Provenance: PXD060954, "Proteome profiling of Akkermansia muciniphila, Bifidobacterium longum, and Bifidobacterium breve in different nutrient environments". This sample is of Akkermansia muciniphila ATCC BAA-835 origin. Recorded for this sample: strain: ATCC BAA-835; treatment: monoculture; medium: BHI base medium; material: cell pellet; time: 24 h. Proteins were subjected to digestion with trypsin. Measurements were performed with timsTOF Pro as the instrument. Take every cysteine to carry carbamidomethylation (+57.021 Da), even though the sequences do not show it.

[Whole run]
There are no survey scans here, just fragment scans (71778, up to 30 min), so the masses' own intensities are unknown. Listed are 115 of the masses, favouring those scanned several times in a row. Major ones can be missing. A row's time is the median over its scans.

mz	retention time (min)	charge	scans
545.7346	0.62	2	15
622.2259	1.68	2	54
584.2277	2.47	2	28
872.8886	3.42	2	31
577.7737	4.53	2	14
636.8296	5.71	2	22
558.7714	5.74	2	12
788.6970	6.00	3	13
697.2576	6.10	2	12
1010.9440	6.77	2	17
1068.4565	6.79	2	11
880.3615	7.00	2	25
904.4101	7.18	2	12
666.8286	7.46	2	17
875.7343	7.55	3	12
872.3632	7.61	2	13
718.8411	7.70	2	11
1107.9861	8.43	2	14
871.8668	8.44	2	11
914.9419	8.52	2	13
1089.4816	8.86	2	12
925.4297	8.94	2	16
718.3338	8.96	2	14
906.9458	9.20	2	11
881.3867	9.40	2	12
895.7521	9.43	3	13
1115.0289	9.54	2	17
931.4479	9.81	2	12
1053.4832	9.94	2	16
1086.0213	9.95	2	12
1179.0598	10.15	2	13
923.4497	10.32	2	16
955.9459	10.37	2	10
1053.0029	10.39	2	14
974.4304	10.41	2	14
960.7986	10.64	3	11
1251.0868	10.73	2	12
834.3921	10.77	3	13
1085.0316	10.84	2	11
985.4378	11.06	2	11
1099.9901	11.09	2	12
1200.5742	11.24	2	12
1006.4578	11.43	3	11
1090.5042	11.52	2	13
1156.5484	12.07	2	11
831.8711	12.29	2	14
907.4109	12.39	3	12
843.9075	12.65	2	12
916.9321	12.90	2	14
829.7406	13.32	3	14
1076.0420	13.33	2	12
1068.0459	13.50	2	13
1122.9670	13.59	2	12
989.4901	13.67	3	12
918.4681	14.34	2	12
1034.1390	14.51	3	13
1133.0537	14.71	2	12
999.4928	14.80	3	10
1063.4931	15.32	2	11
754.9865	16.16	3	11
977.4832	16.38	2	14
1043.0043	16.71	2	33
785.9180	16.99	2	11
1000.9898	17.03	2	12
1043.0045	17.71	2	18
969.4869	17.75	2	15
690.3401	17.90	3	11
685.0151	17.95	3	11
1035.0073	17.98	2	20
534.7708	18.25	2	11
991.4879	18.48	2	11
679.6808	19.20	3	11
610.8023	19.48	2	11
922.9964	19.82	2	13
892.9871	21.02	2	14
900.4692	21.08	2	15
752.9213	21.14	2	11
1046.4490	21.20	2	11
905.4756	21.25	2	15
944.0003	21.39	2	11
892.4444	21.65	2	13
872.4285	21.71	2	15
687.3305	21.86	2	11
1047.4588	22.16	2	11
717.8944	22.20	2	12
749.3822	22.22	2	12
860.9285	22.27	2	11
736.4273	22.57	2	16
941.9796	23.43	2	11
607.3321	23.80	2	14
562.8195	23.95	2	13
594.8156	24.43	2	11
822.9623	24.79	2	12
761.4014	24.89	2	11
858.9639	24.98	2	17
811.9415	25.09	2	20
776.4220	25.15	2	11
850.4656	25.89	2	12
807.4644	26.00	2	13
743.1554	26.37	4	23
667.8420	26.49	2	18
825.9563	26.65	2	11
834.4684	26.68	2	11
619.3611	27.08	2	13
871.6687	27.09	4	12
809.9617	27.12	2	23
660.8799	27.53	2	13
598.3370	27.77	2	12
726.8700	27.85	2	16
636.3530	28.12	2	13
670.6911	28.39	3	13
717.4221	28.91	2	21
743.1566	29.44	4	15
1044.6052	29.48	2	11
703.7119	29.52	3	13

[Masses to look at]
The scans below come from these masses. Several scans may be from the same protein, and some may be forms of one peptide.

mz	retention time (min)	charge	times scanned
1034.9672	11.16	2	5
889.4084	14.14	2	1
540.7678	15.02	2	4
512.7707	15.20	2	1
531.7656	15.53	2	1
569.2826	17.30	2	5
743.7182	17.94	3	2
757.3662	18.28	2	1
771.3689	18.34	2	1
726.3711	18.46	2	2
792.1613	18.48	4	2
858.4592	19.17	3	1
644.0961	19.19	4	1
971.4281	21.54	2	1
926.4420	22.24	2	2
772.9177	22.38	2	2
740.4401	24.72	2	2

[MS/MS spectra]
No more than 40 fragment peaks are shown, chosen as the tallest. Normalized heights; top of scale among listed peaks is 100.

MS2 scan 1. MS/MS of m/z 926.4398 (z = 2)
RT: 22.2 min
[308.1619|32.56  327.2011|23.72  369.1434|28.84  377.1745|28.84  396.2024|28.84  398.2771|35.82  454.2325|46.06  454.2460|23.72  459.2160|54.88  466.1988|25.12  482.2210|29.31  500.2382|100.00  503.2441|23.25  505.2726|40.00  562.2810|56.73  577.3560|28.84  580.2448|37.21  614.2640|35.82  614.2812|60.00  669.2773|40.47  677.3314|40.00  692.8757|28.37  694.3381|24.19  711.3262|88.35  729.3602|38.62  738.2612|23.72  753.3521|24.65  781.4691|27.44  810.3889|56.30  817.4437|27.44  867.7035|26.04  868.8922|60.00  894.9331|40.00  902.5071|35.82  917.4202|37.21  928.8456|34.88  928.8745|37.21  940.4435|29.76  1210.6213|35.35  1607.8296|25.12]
Peptide call: EAEGLNPSMIVSNFTDK - good
Source protein: Sulfatase (Amuc_1182, B2URC2)
Peak identities: 810.3889 = y7; 500.2382 = b5; 614.2812 = b6; 711.3262 = b7; 562.2810 = y10-H2O++; 369.1434 = b4-H2O; 482.2210 = b5-H2O; 917.4202 = prec-H2O++

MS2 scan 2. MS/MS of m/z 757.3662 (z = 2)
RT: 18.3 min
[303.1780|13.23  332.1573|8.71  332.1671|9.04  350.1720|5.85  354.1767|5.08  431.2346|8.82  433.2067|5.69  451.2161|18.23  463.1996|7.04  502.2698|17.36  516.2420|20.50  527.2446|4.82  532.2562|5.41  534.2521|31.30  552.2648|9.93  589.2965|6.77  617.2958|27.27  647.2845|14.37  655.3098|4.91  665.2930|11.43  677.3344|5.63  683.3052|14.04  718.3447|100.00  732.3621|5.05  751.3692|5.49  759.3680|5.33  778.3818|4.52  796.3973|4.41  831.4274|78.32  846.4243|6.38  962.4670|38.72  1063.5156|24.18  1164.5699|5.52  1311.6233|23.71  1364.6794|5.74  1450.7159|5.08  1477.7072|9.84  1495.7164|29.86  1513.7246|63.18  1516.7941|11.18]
Peptide call: TTFTTMLTDAQAGR - firm
Source protein: Ribonuclease (CXU09_03985, A0AAP8NM47)
Peak identities: 303.1780 = y3; 431.2346 = y4; 502.2698 = y5; 617.2958 = y6; 718.3447 = y7; 831.4274 = y8; 962.4670 = y9; 1063.5156 = y10; 532.2562 = y10++; 1164.5699 = y11; 1311.6233 = y12; 350.1720 = b3; 451.2161 = b4; 552.2648 = b5; 683.3052 = b6; 796.3973 = b7; 332.1573 = b3-H2O; 433.2067 = b4-H2O; 534.2521 = b5-H2O; 665.2930 = b6-H2O; 778.3818 = b7-H2O; 655.3098 = a6; 1513.7246 = prec

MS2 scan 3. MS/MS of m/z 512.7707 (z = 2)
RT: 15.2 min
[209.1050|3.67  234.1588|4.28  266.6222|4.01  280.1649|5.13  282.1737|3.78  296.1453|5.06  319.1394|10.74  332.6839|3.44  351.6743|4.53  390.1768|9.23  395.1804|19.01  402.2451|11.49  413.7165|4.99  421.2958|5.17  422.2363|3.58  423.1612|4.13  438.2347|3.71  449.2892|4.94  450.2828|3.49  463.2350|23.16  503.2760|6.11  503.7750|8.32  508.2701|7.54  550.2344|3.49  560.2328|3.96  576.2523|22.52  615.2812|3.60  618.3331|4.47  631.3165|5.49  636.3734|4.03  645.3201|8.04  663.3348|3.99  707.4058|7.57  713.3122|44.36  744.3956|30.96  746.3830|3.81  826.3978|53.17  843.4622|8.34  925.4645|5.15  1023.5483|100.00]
Peptide call: VVLHWAHY - firm
Source protein: Uncharacterized protein (Amuc_1834, B2UN41)
Peak identities: 319.1394 = y2; 390.1768 = y3; 576.2523 = y4; 713.3122 = y5; 826.3978 = y6; 925.4645 = y7; 463.2350 = y7++; 449.2892 = b4; 843.4622 = b7; 422.2363 = b7++; 209.1050 = int(AH); 395.1804 = int(HWA)

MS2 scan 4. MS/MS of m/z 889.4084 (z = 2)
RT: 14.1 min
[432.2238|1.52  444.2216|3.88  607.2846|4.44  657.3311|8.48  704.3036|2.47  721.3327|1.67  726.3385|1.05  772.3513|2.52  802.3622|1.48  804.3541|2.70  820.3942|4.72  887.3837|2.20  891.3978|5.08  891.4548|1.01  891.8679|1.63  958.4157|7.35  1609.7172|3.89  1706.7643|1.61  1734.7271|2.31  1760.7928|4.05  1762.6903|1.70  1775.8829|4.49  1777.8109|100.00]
Peptide call: APQFYNVADDPQEQR - firm
Source protein: Sulfatase (Amuc_1182, B2URC2)
Peak identities: 432.2238 = y3; 657.3311 = y5; 772.3513 = y6; 887.3837 = y7; 958.4157 = y8; 1609.7172 = y13; 1706.7643 = y14; 444.2216 = b4; 607.2846 = b5; 721.3327 = b6; 820.3942 = b7; 704.3036 = b6-NH3; 1777.8109 = prec

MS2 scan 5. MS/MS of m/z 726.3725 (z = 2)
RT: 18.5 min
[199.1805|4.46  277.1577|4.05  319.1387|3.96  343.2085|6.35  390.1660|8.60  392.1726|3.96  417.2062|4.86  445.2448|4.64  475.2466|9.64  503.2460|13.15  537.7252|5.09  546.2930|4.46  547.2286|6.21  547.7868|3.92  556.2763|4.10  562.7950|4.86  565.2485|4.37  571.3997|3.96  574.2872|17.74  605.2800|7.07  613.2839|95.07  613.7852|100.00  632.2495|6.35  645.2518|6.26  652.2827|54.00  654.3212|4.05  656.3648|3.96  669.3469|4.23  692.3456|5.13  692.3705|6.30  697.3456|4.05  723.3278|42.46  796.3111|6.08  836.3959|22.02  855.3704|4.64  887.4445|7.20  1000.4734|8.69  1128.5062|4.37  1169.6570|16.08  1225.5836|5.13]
Peptide call: LIPEYLAPCGYR - good
Source protein: Sulfatase (Amuc_1182, B2URC2)
Peak identities: 652.2827 = y5; 723.3278 = y6; 836.3959 = y7; 1128.5062 = y9; 1225.5836 = y10; 613.2839 = y10++; 199.1805 = a2; 390.1660 = int(PEY); 445.2448 = int(YLAP); 503.2460 = int(IPEY); 574.2872 = int(PEYLA); 613.7852 = y10++ 13C

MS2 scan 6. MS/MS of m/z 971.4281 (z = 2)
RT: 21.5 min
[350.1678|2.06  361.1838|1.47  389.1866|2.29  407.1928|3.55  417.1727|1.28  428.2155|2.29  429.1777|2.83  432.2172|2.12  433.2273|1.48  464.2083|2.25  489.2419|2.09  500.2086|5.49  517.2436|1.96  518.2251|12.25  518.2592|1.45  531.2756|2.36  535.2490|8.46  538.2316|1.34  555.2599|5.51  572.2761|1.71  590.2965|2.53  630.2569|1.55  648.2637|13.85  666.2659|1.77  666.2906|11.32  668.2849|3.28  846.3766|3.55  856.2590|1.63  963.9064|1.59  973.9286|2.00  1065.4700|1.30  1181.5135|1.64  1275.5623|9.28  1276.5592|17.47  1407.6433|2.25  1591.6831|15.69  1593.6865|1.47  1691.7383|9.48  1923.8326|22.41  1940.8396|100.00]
Peptide call: QSFTAMPWDDMTVAGER - good
Source protein: Uncharacterized protein (Amuc_1875, B2UN78)
Peak identities: 361.1838 = y3; 432.2172 = y4; 1276.5592 = y11; 464.2083 = b4; 535.2490 = b5; 666.2906 = b6; 517.2436 = b5-H2O; 518.2251 = b5-NH3
Apparently also in the isolation window: TFTPMELNMDGWGANEK, charge 2, m/z 970.93; its peaks: 350.1678 = b3; 518.2592 = y5; 1065.4700 = b9; 1591.6831 = y14

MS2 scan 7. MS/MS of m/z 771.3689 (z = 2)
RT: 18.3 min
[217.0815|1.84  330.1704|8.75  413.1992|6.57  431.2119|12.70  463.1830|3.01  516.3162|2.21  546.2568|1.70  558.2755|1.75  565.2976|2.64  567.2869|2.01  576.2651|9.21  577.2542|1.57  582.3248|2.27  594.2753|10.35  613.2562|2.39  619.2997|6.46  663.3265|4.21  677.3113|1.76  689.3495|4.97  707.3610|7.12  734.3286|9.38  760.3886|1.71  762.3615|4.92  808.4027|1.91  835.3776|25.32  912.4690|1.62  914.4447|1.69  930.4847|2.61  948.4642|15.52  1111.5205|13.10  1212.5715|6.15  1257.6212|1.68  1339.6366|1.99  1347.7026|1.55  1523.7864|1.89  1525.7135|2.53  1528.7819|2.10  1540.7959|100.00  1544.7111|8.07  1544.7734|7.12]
Peptide call: TDITYLTDDITDR - firm
Source protein: Sulfatase (Amuc_1182, B2URC2)
Peak identities: 619.2997 = y5; 734.3286 = y6; 835.3776 = y7; 948.4642 = y8; 1111.5205 = y9; 1212.5715 = y10; 663.3265 = y11++; 217.0815 = b2; 330.1704 = b3; 431.2119 = b4; 594.2753 = b5; 707.3610 = b6; 808.4027 = b7; 413.1992 = b4-H2O; 576.2651 = b5-H2O; 689.3495 = b6-H2O; 762.3615 = prec-H2O++

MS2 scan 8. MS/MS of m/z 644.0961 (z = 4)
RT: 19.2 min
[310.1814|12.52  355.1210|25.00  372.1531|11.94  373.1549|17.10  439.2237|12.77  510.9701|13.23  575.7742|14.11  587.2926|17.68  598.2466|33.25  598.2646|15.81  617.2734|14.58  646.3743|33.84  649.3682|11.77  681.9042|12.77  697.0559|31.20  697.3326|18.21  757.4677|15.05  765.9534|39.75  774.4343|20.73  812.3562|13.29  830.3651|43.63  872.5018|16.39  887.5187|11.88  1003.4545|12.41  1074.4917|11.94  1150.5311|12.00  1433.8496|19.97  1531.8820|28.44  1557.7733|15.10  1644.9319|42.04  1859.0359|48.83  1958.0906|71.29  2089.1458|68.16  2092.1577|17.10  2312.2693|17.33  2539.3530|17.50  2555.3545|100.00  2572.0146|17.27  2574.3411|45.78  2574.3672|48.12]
Peptide call: QDQLMVDVNPAHKPILQSADILK - firm
Source protein: Uncharacterized protein (Amuc_1834, B2UN41)
Peak identities: 646.3743 = y6; 774.4343 = y7; 887.5187 = y8; 681.9042 = y12++; 1433.8496 = y13; 765.9534 = y14++; 510.9701 = y14+++; 1644.9319 = y15; 872.5018 = y16++; 1859.0359 = y17; 1958.0906 = y18; 2089.1458 = y19; 697.0559 = y19+++; 372.1531 = b3; 830.3651 = b7; 2312.2693 = y21-H2O; 355.1210 = b3-NH3; 598.2646 = b5-H2O; 697.3326 = b6-H2O; 812.3562 = b7-H2O

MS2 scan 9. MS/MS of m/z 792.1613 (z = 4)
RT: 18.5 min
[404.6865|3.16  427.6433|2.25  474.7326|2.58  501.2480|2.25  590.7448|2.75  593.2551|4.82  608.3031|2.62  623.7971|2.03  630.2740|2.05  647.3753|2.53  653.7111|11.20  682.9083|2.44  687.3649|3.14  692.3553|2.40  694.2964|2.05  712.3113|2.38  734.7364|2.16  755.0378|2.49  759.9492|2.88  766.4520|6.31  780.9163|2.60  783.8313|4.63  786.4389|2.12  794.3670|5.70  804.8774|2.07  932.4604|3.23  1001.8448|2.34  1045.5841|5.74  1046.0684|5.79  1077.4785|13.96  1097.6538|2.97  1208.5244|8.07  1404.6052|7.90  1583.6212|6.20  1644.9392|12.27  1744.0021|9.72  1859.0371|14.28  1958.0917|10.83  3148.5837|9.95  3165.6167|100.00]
Against scan 8, the neutral mass is about 592.26 Da heavier. Shared peaks include that scan's y15, y17 and y18.
Peptide call: YGDEKQDQLMVDVNPAHKPILQSADILK - good
Source protein: Uncharacterized protein (Amuc_1834, B2UN41)
Peak identities: 1097.6538 = y10; 1644.9392 = y15; 1744.0021 = y16; 1859.0371 = y17; 1958.0917 = y18; 593.2551 = b5; 1077.4785 = b9; 1208.5244 = b10; 1404.6052 = b12-H2O; 3165.6167 = prec

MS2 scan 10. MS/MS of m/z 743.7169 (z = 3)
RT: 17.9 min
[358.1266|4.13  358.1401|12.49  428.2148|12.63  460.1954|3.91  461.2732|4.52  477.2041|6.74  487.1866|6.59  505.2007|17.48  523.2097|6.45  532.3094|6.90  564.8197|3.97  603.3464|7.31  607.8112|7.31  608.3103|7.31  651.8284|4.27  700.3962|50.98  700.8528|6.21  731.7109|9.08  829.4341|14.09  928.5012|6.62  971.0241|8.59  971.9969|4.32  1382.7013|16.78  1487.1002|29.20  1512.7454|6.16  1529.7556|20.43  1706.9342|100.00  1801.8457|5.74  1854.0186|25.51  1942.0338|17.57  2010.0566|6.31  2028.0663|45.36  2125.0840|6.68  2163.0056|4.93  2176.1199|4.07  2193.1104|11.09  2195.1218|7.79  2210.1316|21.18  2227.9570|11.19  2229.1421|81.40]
Peptide call: NSSSFPERPVISVEPAALSGGK - firm
Source protein: Uncharacterized protein (Amuc_1834, B2UN41)
Peak identities: 461.2732 = y5; 532.3094 = y6; 603.3464 = y7; 700.3962 = y8; 829.4341 = y9; 928.5012 = y10; 564.8197 = y12++; 1706.9342 = y17; 1854.0186 = y18; 971.0241 = y19++; 2028.0663 = y20; 523.2097 = b5; 607.8112 = b11++; 700.8528 = b13++; 1529.7556 = b14; 2010.0566 = y20-H2O; 358.1401 = b4-H2O; 505.2007 = b5-H2O; 1382.7013 = b13-H2O; 1512.7454 = b14-NH3; 2229.1421 = prec; 608.3103 = b11++ 13C

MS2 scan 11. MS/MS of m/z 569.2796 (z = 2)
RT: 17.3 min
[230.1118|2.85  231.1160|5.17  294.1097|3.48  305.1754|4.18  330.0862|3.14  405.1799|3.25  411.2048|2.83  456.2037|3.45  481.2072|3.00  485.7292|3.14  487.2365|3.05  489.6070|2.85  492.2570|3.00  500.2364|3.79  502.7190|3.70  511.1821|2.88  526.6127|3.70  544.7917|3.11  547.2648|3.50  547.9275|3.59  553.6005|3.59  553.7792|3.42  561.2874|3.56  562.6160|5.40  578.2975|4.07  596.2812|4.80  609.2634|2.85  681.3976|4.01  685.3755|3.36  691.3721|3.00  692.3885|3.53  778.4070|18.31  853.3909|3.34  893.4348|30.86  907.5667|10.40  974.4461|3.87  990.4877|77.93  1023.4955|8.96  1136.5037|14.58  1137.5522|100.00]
Peptide call: FPDSISWSAK - firm
Source protein: Sulfatase (Amuc_1182, B2URC2)
Peak identities: 578.2975 = y5; 691.3721 = y6; 778.4070 = y7; 893.4348 = y8; 990.4877 = y9; 487.2365 = y9-NH3++; 1137.5522 = prec; 500.2364 = int(PDSIS)

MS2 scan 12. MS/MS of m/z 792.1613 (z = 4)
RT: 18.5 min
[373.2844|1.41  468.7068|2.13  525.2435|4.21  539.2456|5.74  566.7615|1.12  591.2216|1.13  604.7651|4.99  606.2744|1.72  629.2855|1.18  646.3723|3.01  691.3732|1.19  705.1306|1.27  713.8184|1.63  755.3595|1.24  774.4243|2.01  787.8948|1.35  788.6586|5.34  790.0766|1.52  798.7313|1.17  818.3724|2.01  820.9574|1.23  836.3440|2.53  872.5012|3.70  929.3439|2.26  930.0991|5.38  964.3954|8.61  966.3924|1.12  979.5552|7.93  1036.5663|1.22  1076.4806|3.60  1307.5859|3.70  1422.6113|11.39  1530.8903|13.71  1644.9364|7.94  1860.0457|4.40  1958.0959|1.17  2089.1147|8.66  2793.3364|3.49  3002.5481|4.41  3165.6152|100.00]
Relative to scan 8, this peptide measures about 592.26 Da heavier. Shared peaks include that scan's y6, y7, y15, y16++, y18 and y19. Shifted by that mass: that scan's b3 to 964.3954 (b8 here), b7 to 1422.6113 (b12 here).
Peptide call: YGDEKQDQLMVDVNPAHKPILQSADILK - good
Source protein: Uncharacterized protein (Amuc_1834, B2UN41)
Peak identities: 373.2844 = y3; 646.3723 = y6; 774.4243 = y7; 1530.8903 = y14; 1644.9364 = y15; 872.5012 = y16++; 1958.0959 = y18; 979.5552 = y18++; 2089.1147 = y19; 3002.5481 = y27; 836.3440 = b7; 964.3954 = b8; 539.2456 = b9++; 604.7651 = b10++; 1307.5859 = b11; 1422.6113 = b12; 818.3724 = b14++; 2793.3364 = b25; 1036.5663 = y19-NH3++; 787.8948 = prec-NH3++++; 3165.6152 = prec

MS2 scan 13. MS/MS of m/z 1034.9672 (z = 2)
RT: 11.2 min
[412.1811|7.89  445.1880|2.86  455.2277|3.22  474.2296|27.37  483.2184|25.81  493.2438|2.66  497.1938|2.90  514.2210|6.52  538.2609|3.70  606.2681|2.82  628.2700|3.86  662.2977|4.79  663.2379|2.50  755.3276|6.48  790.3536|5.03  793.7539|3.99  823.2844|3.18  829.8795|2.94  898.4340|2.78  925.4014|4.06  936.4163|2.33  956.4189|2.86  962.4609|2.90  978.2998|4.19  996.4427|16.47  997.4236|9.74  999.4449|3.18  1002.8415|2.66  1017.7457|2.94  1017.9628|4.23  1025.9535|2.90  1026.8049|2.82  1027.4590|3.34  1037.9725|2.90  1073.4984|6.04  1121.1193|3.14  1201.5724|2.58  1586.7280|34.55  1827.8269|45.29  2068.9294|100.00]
Peptide call: no peptide assigned

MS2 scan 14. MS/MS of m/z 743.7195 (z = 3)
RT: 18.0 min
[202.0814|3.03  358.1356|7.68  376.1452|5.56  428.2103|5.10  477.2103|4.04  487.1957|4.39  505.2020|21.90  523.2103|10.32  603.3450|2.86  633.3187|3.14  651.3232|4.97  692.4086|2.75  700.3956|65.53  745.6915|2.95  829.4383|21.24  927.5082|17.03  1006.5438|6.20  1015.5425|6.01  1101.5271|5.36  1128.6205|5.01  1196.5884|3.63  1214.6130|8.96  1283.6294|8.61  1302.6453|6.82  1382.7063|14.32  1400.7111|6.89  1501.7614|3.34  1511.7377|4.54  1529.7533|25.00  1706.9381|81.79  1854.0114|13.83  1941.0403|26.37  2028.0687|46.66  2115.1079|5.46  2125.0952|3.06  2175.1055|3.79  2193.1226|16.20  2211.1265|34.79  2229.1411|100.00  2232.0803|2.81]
Same precursor as scan 10 and at about the same time. Recurring here: scan 10's b5, b14, y7, y8, y9, y17, y18 and y20.
Peptide call: NSSSFPERPVISVEPAALSGGK - firm
Source protein: Uncharacterized protein (Amuc_1834, B2UN41)
Peak identities: 603.3450 = y7; 700.3956 = y8; 829.4383 = y9; 1015.5425 = y11; 1128.6205 = y12; 1706.9381 = y17; 1854.0114 = y18; 927.5082 = y18++; 1941.0403 = y19; 2028.0687 = y20; 2115.1079 = y21; 202.0814 = b2; 376.1452 = b4; 523.2103 = b5; 1101.5271 = b10; 1214.6130 = b11; 651.3232 = b12++; 1400.7111 = b13; 1529.7533 = b14; 358.1356 = b4-H2O; 505.2020 = b5-H2O; 1283.6294 = b12-H2O; 1382.7063 = b13-H2O; 1511.7377 = b14-H2O; 1501.7614 = a14; 2229.1411 = prec; 692.4086 = int(PERPVI)

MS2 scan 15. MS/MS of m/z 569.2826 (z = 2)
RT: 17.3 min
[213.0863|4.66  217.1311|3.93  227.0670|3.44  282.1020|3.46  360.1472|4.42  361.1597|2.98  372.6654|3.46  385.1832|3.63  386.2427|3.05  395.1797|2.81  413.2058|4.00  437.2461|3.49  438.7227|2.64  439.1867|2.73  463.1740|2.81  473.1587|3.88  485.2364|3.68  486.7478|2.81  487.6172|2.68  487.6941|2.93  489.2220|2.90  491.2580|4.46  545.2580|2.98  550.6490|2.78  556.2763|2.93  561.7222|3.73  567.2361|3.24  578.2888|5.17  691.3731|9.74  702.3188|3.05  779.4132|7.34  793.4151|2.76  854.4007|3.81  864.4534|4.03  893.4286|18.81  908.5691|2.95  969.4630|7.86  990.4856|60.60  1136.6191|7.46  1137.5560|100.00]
The same precursor as scan 11 and at about the same time. Recurring here: that scan's y5, y6, y8 and y9.
Peptide call: FPDSISWSAK - firm
Source protein: Sulfatase (Amuc_1182, B2URC2)
Peak identities: 491.2580 = y4; 578.2888 = y5; 691.3731 = y6; 893.4286 = y8; 990.4856 = y9; 217.1311 = a2; 1137.5560 = prec

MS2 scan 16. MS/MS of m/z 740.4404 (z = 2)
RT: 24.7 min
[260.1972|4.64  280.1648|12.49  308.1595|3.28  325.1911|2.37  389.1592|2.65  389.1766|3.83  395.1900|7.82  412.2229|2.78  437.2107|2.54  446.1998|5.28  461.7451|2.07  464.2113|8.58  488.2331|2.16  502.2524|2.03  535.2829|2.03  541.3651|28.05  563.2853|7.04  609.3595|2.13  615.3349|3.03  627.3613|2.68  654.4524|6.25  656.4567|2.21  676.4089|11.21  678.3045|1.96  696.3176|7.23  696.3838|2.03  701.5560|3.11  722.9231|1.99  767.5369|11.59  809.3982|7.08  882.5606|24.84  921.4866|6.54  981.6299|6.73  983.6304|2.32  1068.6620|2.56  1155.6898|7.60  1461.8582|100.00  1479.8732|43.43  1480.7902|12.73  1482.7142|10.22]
Peptide call: QPVSSVDLLPALLK - firm
Source protein: Sulfatase (Amuc_1182, B2URC2)
Peak identities: 260.1972 = y2; 541.3651 = y5; 654.4524 = y6; 767.5369 = y7; 882.5606 = y8; 981.6299 = y9; 1068.6620 = y10; 1155.6898 = y11; 676.4089 = y13++; 325.1911 = b3; 412.2229 = b4; 308.1595 = b3-NH3; 395.1900 = b4-NH3; 696.3176 = b7-NH3; 809.3982 = b8-NH3; 921.4866 = b9-H2O; 1479.8732 = prec

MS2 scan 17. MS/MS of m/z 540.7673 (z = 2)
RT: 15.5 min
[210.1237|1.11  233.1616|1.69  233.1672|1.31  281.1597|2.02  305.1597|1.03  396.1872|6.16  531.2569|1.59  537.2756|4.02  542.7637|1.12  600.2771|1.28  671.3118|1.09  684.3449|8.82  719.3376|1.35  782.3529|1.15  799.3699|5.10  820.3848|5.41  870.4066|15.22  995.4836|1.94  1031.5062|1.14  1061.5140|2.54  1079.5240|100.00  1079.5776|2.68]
Peptide call: FLTSLCPDK - good
Source protein: Uncharacterized protein (Amuc_1834, B2UN41)
Peak identities: 719.3376 = y6; 820.3848 = y7; 233.1672 = a2

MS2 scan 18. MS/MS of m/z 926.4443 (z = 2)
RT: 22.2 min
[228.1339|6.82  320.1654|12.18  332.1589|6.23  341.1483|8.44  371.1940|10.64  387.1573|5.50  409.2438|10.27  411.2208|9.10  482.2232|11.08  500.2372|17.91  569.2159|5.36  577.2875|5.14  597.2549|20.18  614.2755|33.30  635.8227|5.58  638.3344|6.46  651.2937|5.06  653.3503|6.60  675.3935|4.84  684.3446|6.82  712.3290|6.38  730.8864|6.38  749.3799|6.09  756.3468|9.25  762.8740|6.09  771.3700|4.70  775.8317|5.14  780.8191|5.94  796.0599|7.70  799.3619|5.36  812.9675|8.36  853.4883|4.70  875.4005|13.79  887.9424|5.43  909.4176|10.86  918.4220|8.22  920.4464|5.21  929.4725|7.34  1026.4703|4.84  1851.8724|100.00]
Peptide call: EAEGLNPSMIVSNFTDK - tentative
Source protein: Sulfatase (Amuc_1182, B2URC2), if the peptide is right
Peak identities: 387.1573 = b4; 500.2372 = b5; 614.2755 = b6; 482.2232 = b5-H2O; 597.2549 = b6-NH3; 1851.8724 = prec; 371.1940 = int(AEGL)

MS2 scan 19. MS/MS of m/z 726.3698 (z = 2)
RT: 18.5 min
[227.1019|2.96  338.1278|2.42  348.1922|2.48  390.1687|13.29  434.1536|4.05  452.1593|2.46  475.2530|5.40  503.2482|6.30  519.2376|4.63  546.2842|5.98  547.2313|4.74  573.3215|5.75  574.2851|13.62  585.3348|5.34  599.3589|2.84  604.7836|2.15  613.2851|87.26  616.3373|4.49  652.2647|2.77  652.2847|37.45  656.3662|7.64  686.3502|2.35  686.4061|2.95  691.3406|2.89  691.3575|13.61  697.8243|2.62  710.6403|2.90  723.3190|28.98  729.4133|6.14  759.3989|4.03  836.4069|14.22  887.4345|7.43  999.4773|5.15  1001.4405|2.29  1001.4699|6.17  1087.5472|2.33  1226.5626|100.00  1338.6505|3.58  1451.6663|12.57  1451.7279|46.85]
Same precursor as scan 5 and at about the same time. The peaks in common include that scan's y5, y6, y7 and y10++.
Peptide call: LIPEYLAPCGYR - firm
Source protein: Sulfatase (Amuc_1182, B2URC2)
Peak identities: 652.2847 = y5; 723.3190 = y6; 836.4069 = y7; 999.4773 = y8; 613.2851 = y10++; 1338.6505 = y11; 616.3373 = b5; 729.4133 = b6; 604.7836 = y10-NH3++; 1451.7279 = prec; 348.1922 = int(YLA); 503.2482 = int(IPEY); 574.2851 = int(PEYLA)

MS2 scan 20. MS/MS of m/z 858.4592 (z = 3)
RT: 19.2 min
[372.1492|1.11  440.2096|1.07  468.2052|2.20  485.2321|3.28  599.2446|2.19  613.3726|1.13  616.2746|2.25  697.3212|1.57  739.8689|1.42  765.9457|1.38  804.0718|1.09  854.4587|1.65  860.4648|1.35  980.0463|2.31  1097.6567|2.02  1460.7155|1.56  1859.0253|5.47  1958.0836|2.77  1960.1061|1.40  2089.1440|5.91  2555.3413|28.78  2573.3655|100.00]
Same neutral mass as scan 8, in a different charge state and at about the same time. The peaks in common include that scan's b3, y14++, y17, y18 and y19.
Peptide call: QDQLMVDVNPAHKPILQSADILK - good
Source protein: Uncharacterized protein (Amuc_1834, B2UN41)
Peak identities: 1097.6567 = y10; 613.3726 = y11++; 765.9457 = y14++; 1859.0253 = y17; 1958.0836 = y18; 2089.1440 = y19; 372.1492 = b3; 485.2321 = b4; 616.2746 = b5; 468.2052 = b4-NH3; 599.2446 = b5-NH3; 697.3212 = b6-H2O; 2573.3655 = prec

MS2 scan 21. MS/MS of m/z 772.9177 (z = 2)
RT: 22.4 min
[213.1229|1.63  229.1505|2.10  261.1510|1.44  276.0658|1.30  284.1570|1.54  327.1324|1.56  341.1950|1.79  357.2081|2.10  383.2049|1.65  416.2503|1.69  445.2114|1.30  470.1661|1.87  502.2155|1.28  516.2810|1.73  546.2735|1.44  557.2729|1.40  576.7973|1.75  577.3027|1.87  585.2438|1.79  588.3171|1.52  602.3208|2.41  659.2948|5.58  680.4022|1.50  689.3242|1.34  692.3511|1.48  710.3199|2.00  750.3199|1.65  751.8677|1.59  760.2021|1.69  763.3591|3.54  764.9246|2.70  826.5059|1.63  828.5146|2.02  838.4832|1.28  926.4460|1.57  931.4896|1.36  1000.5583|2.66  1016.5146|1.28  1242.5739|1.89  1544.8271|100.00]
Peptide call: KLDGMDILELVGNK - tentative
Source protein: Sulfatase (Amuc_1182, B2URC2), if the peptide is right
Peak identities: 261.1510 = y2; 1000.5583 = y9; 357.2081 = b3; 1544.8271 = prec

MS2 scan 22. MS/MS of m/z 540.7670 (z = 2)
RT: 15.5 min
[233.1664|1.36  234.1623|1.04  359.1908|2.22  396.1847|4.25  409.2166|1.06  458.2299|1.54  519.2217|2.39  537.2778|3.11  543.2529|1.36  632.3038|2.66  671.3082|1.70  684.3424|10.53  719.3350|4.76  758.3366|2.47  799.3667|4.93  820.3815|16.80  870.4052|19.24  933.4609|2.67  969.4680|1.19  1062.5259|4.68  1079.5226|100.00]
Peptide call: FLTSLCPDK - good
Source protein: Uncharacterized protein (Amuc_1834, B2UN41)
Peak identities: 359.1908 = y3; 519.2217 = y4; 632.3038 = y5; 719.3350 = y6; 820.3815 = y7; 933.4609 = y8; 458.2299 = y8-H2O++; 233.1664 = a2

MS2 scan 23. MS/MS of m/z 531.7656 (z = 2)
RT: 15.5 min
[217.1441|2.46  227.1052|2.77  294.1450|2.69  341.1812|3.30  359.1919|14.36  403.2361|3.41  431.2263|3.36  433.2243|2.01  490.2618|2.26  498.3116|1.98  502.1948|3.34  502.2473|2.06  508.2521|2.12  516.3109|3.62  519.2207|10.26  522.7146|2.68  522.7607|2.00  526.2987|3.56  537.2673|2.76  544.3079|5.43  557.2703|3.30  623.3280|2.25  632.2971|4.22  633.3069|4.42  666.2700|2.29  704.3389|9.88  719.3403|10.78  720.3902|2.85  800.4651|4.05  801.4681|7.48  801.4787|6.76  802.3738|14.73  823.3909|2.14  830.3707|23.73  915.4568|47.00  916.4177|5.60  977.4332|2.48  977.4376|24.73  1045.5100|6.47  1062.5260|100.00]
Relative to scan 22, this peptide measures about 18.00 Da lighter. Recurring here: scan 22's y3, y4, y5 and y6. Shifted by that mass: scan 22's y7 to 802.3738, y8 to 915.4568.
Peptide call: FLT[-18.0106]SLCPDK - good
Source protein: Uncharacterized protein (Amuc_1834, B2UN41)
Peak identities: 359.1919 = y3; 519.2207 = y4; 632.2971 = y5; 719.3403 = y6; 802.3738 = y7; 915.4568 = y8; 431.2263 = b4; 544.3079 = b5; 704.3389 = b6; 916.4177 = b8; 341.1812 = y3-H2O; 502.1948 = y4-NH3; 526.2987 = b5-H2O; 522.7607 = prec-H2O++; 1062.5260 = prec

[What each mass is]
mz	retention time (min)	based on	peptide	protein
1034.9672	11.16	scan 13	not assigned	-
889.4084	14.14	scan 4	APQFYNVADDPQEQR	Sulfatase (B2URC2)
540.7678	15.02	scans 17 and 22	FLTSLCPDK	Uncharacterized protein (B2UN41)
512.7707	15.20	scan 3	VVLHWAHY	Uncharacterized protein (B2UN41)
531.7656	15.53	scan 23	FLT[-18.0106]SLCPDK	Uncharacterized protein (B2UN41)
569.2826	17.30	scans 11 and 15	FPDSISWSAK	Sulfatase (B2URC2)
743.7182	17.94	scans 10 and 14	NSSSFPERPVISVEPAALSGGK	Uncharacterized protein (B2UN41)
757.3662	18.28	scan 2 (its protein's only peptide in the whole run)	TTFTTMLTDAQAGR	Ribonuclease (A0AAP8NM47) (rests on one peptide)
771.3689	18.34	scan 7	TDITYLTDDITDR	Sulfatase (B2URC2)
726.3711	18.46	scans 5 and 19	LIPEYLAPCGYR	Sulfatase (B2URC2)
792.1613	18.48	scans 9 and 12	YGDEKQDQLMVDVNPAHKPILQSADILK	Uncharacterized protein (B2UN41)
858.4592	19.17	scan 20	QDQLMVDVNPAHKPILQSADILK	Uncharacterized protein (B2UN41)
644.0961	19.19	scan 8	QDQLMVDVNPAHKPILQSADILK	Uncharacterized protein (B2UN41)
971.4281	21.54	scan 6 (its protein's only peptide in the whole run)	QSFTAMPWDDMTVAGER	Uncharacterized protein (B2UN78) (rests on one peptide)
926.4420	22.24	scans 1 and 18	EAEGLNPSMIVSNFTDK	Sulfatase (B2URC2)
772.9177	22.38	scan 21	KLDGMDILELVGNK (uncertain)	Sulfatase (B2URC2), if the peptide is right
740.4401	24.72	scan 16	QPVSSVDLLPALLK	Sulfatase (B2URC2)

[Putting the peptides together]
- Scans 1, 4, 5, 7, 11, 15, 16 and 19: 6 peptides of Sulfatase (Amuc_1182, B2URC2). These scans cover residues 119-130, 171-200, 331-344, 398-412 and 441-450 of its 465 residues. Scans 18 and 21 may belong here too.
- Scans 3, 8, 9, 10, 12, 14, 17, 20, 22 and 23: 5 peptides of Uncharacterized protein (Amuc_1834, B2UN41). These scans cover residues 64-72, 96-123, 134-141 and 146-167 of its 170 residues.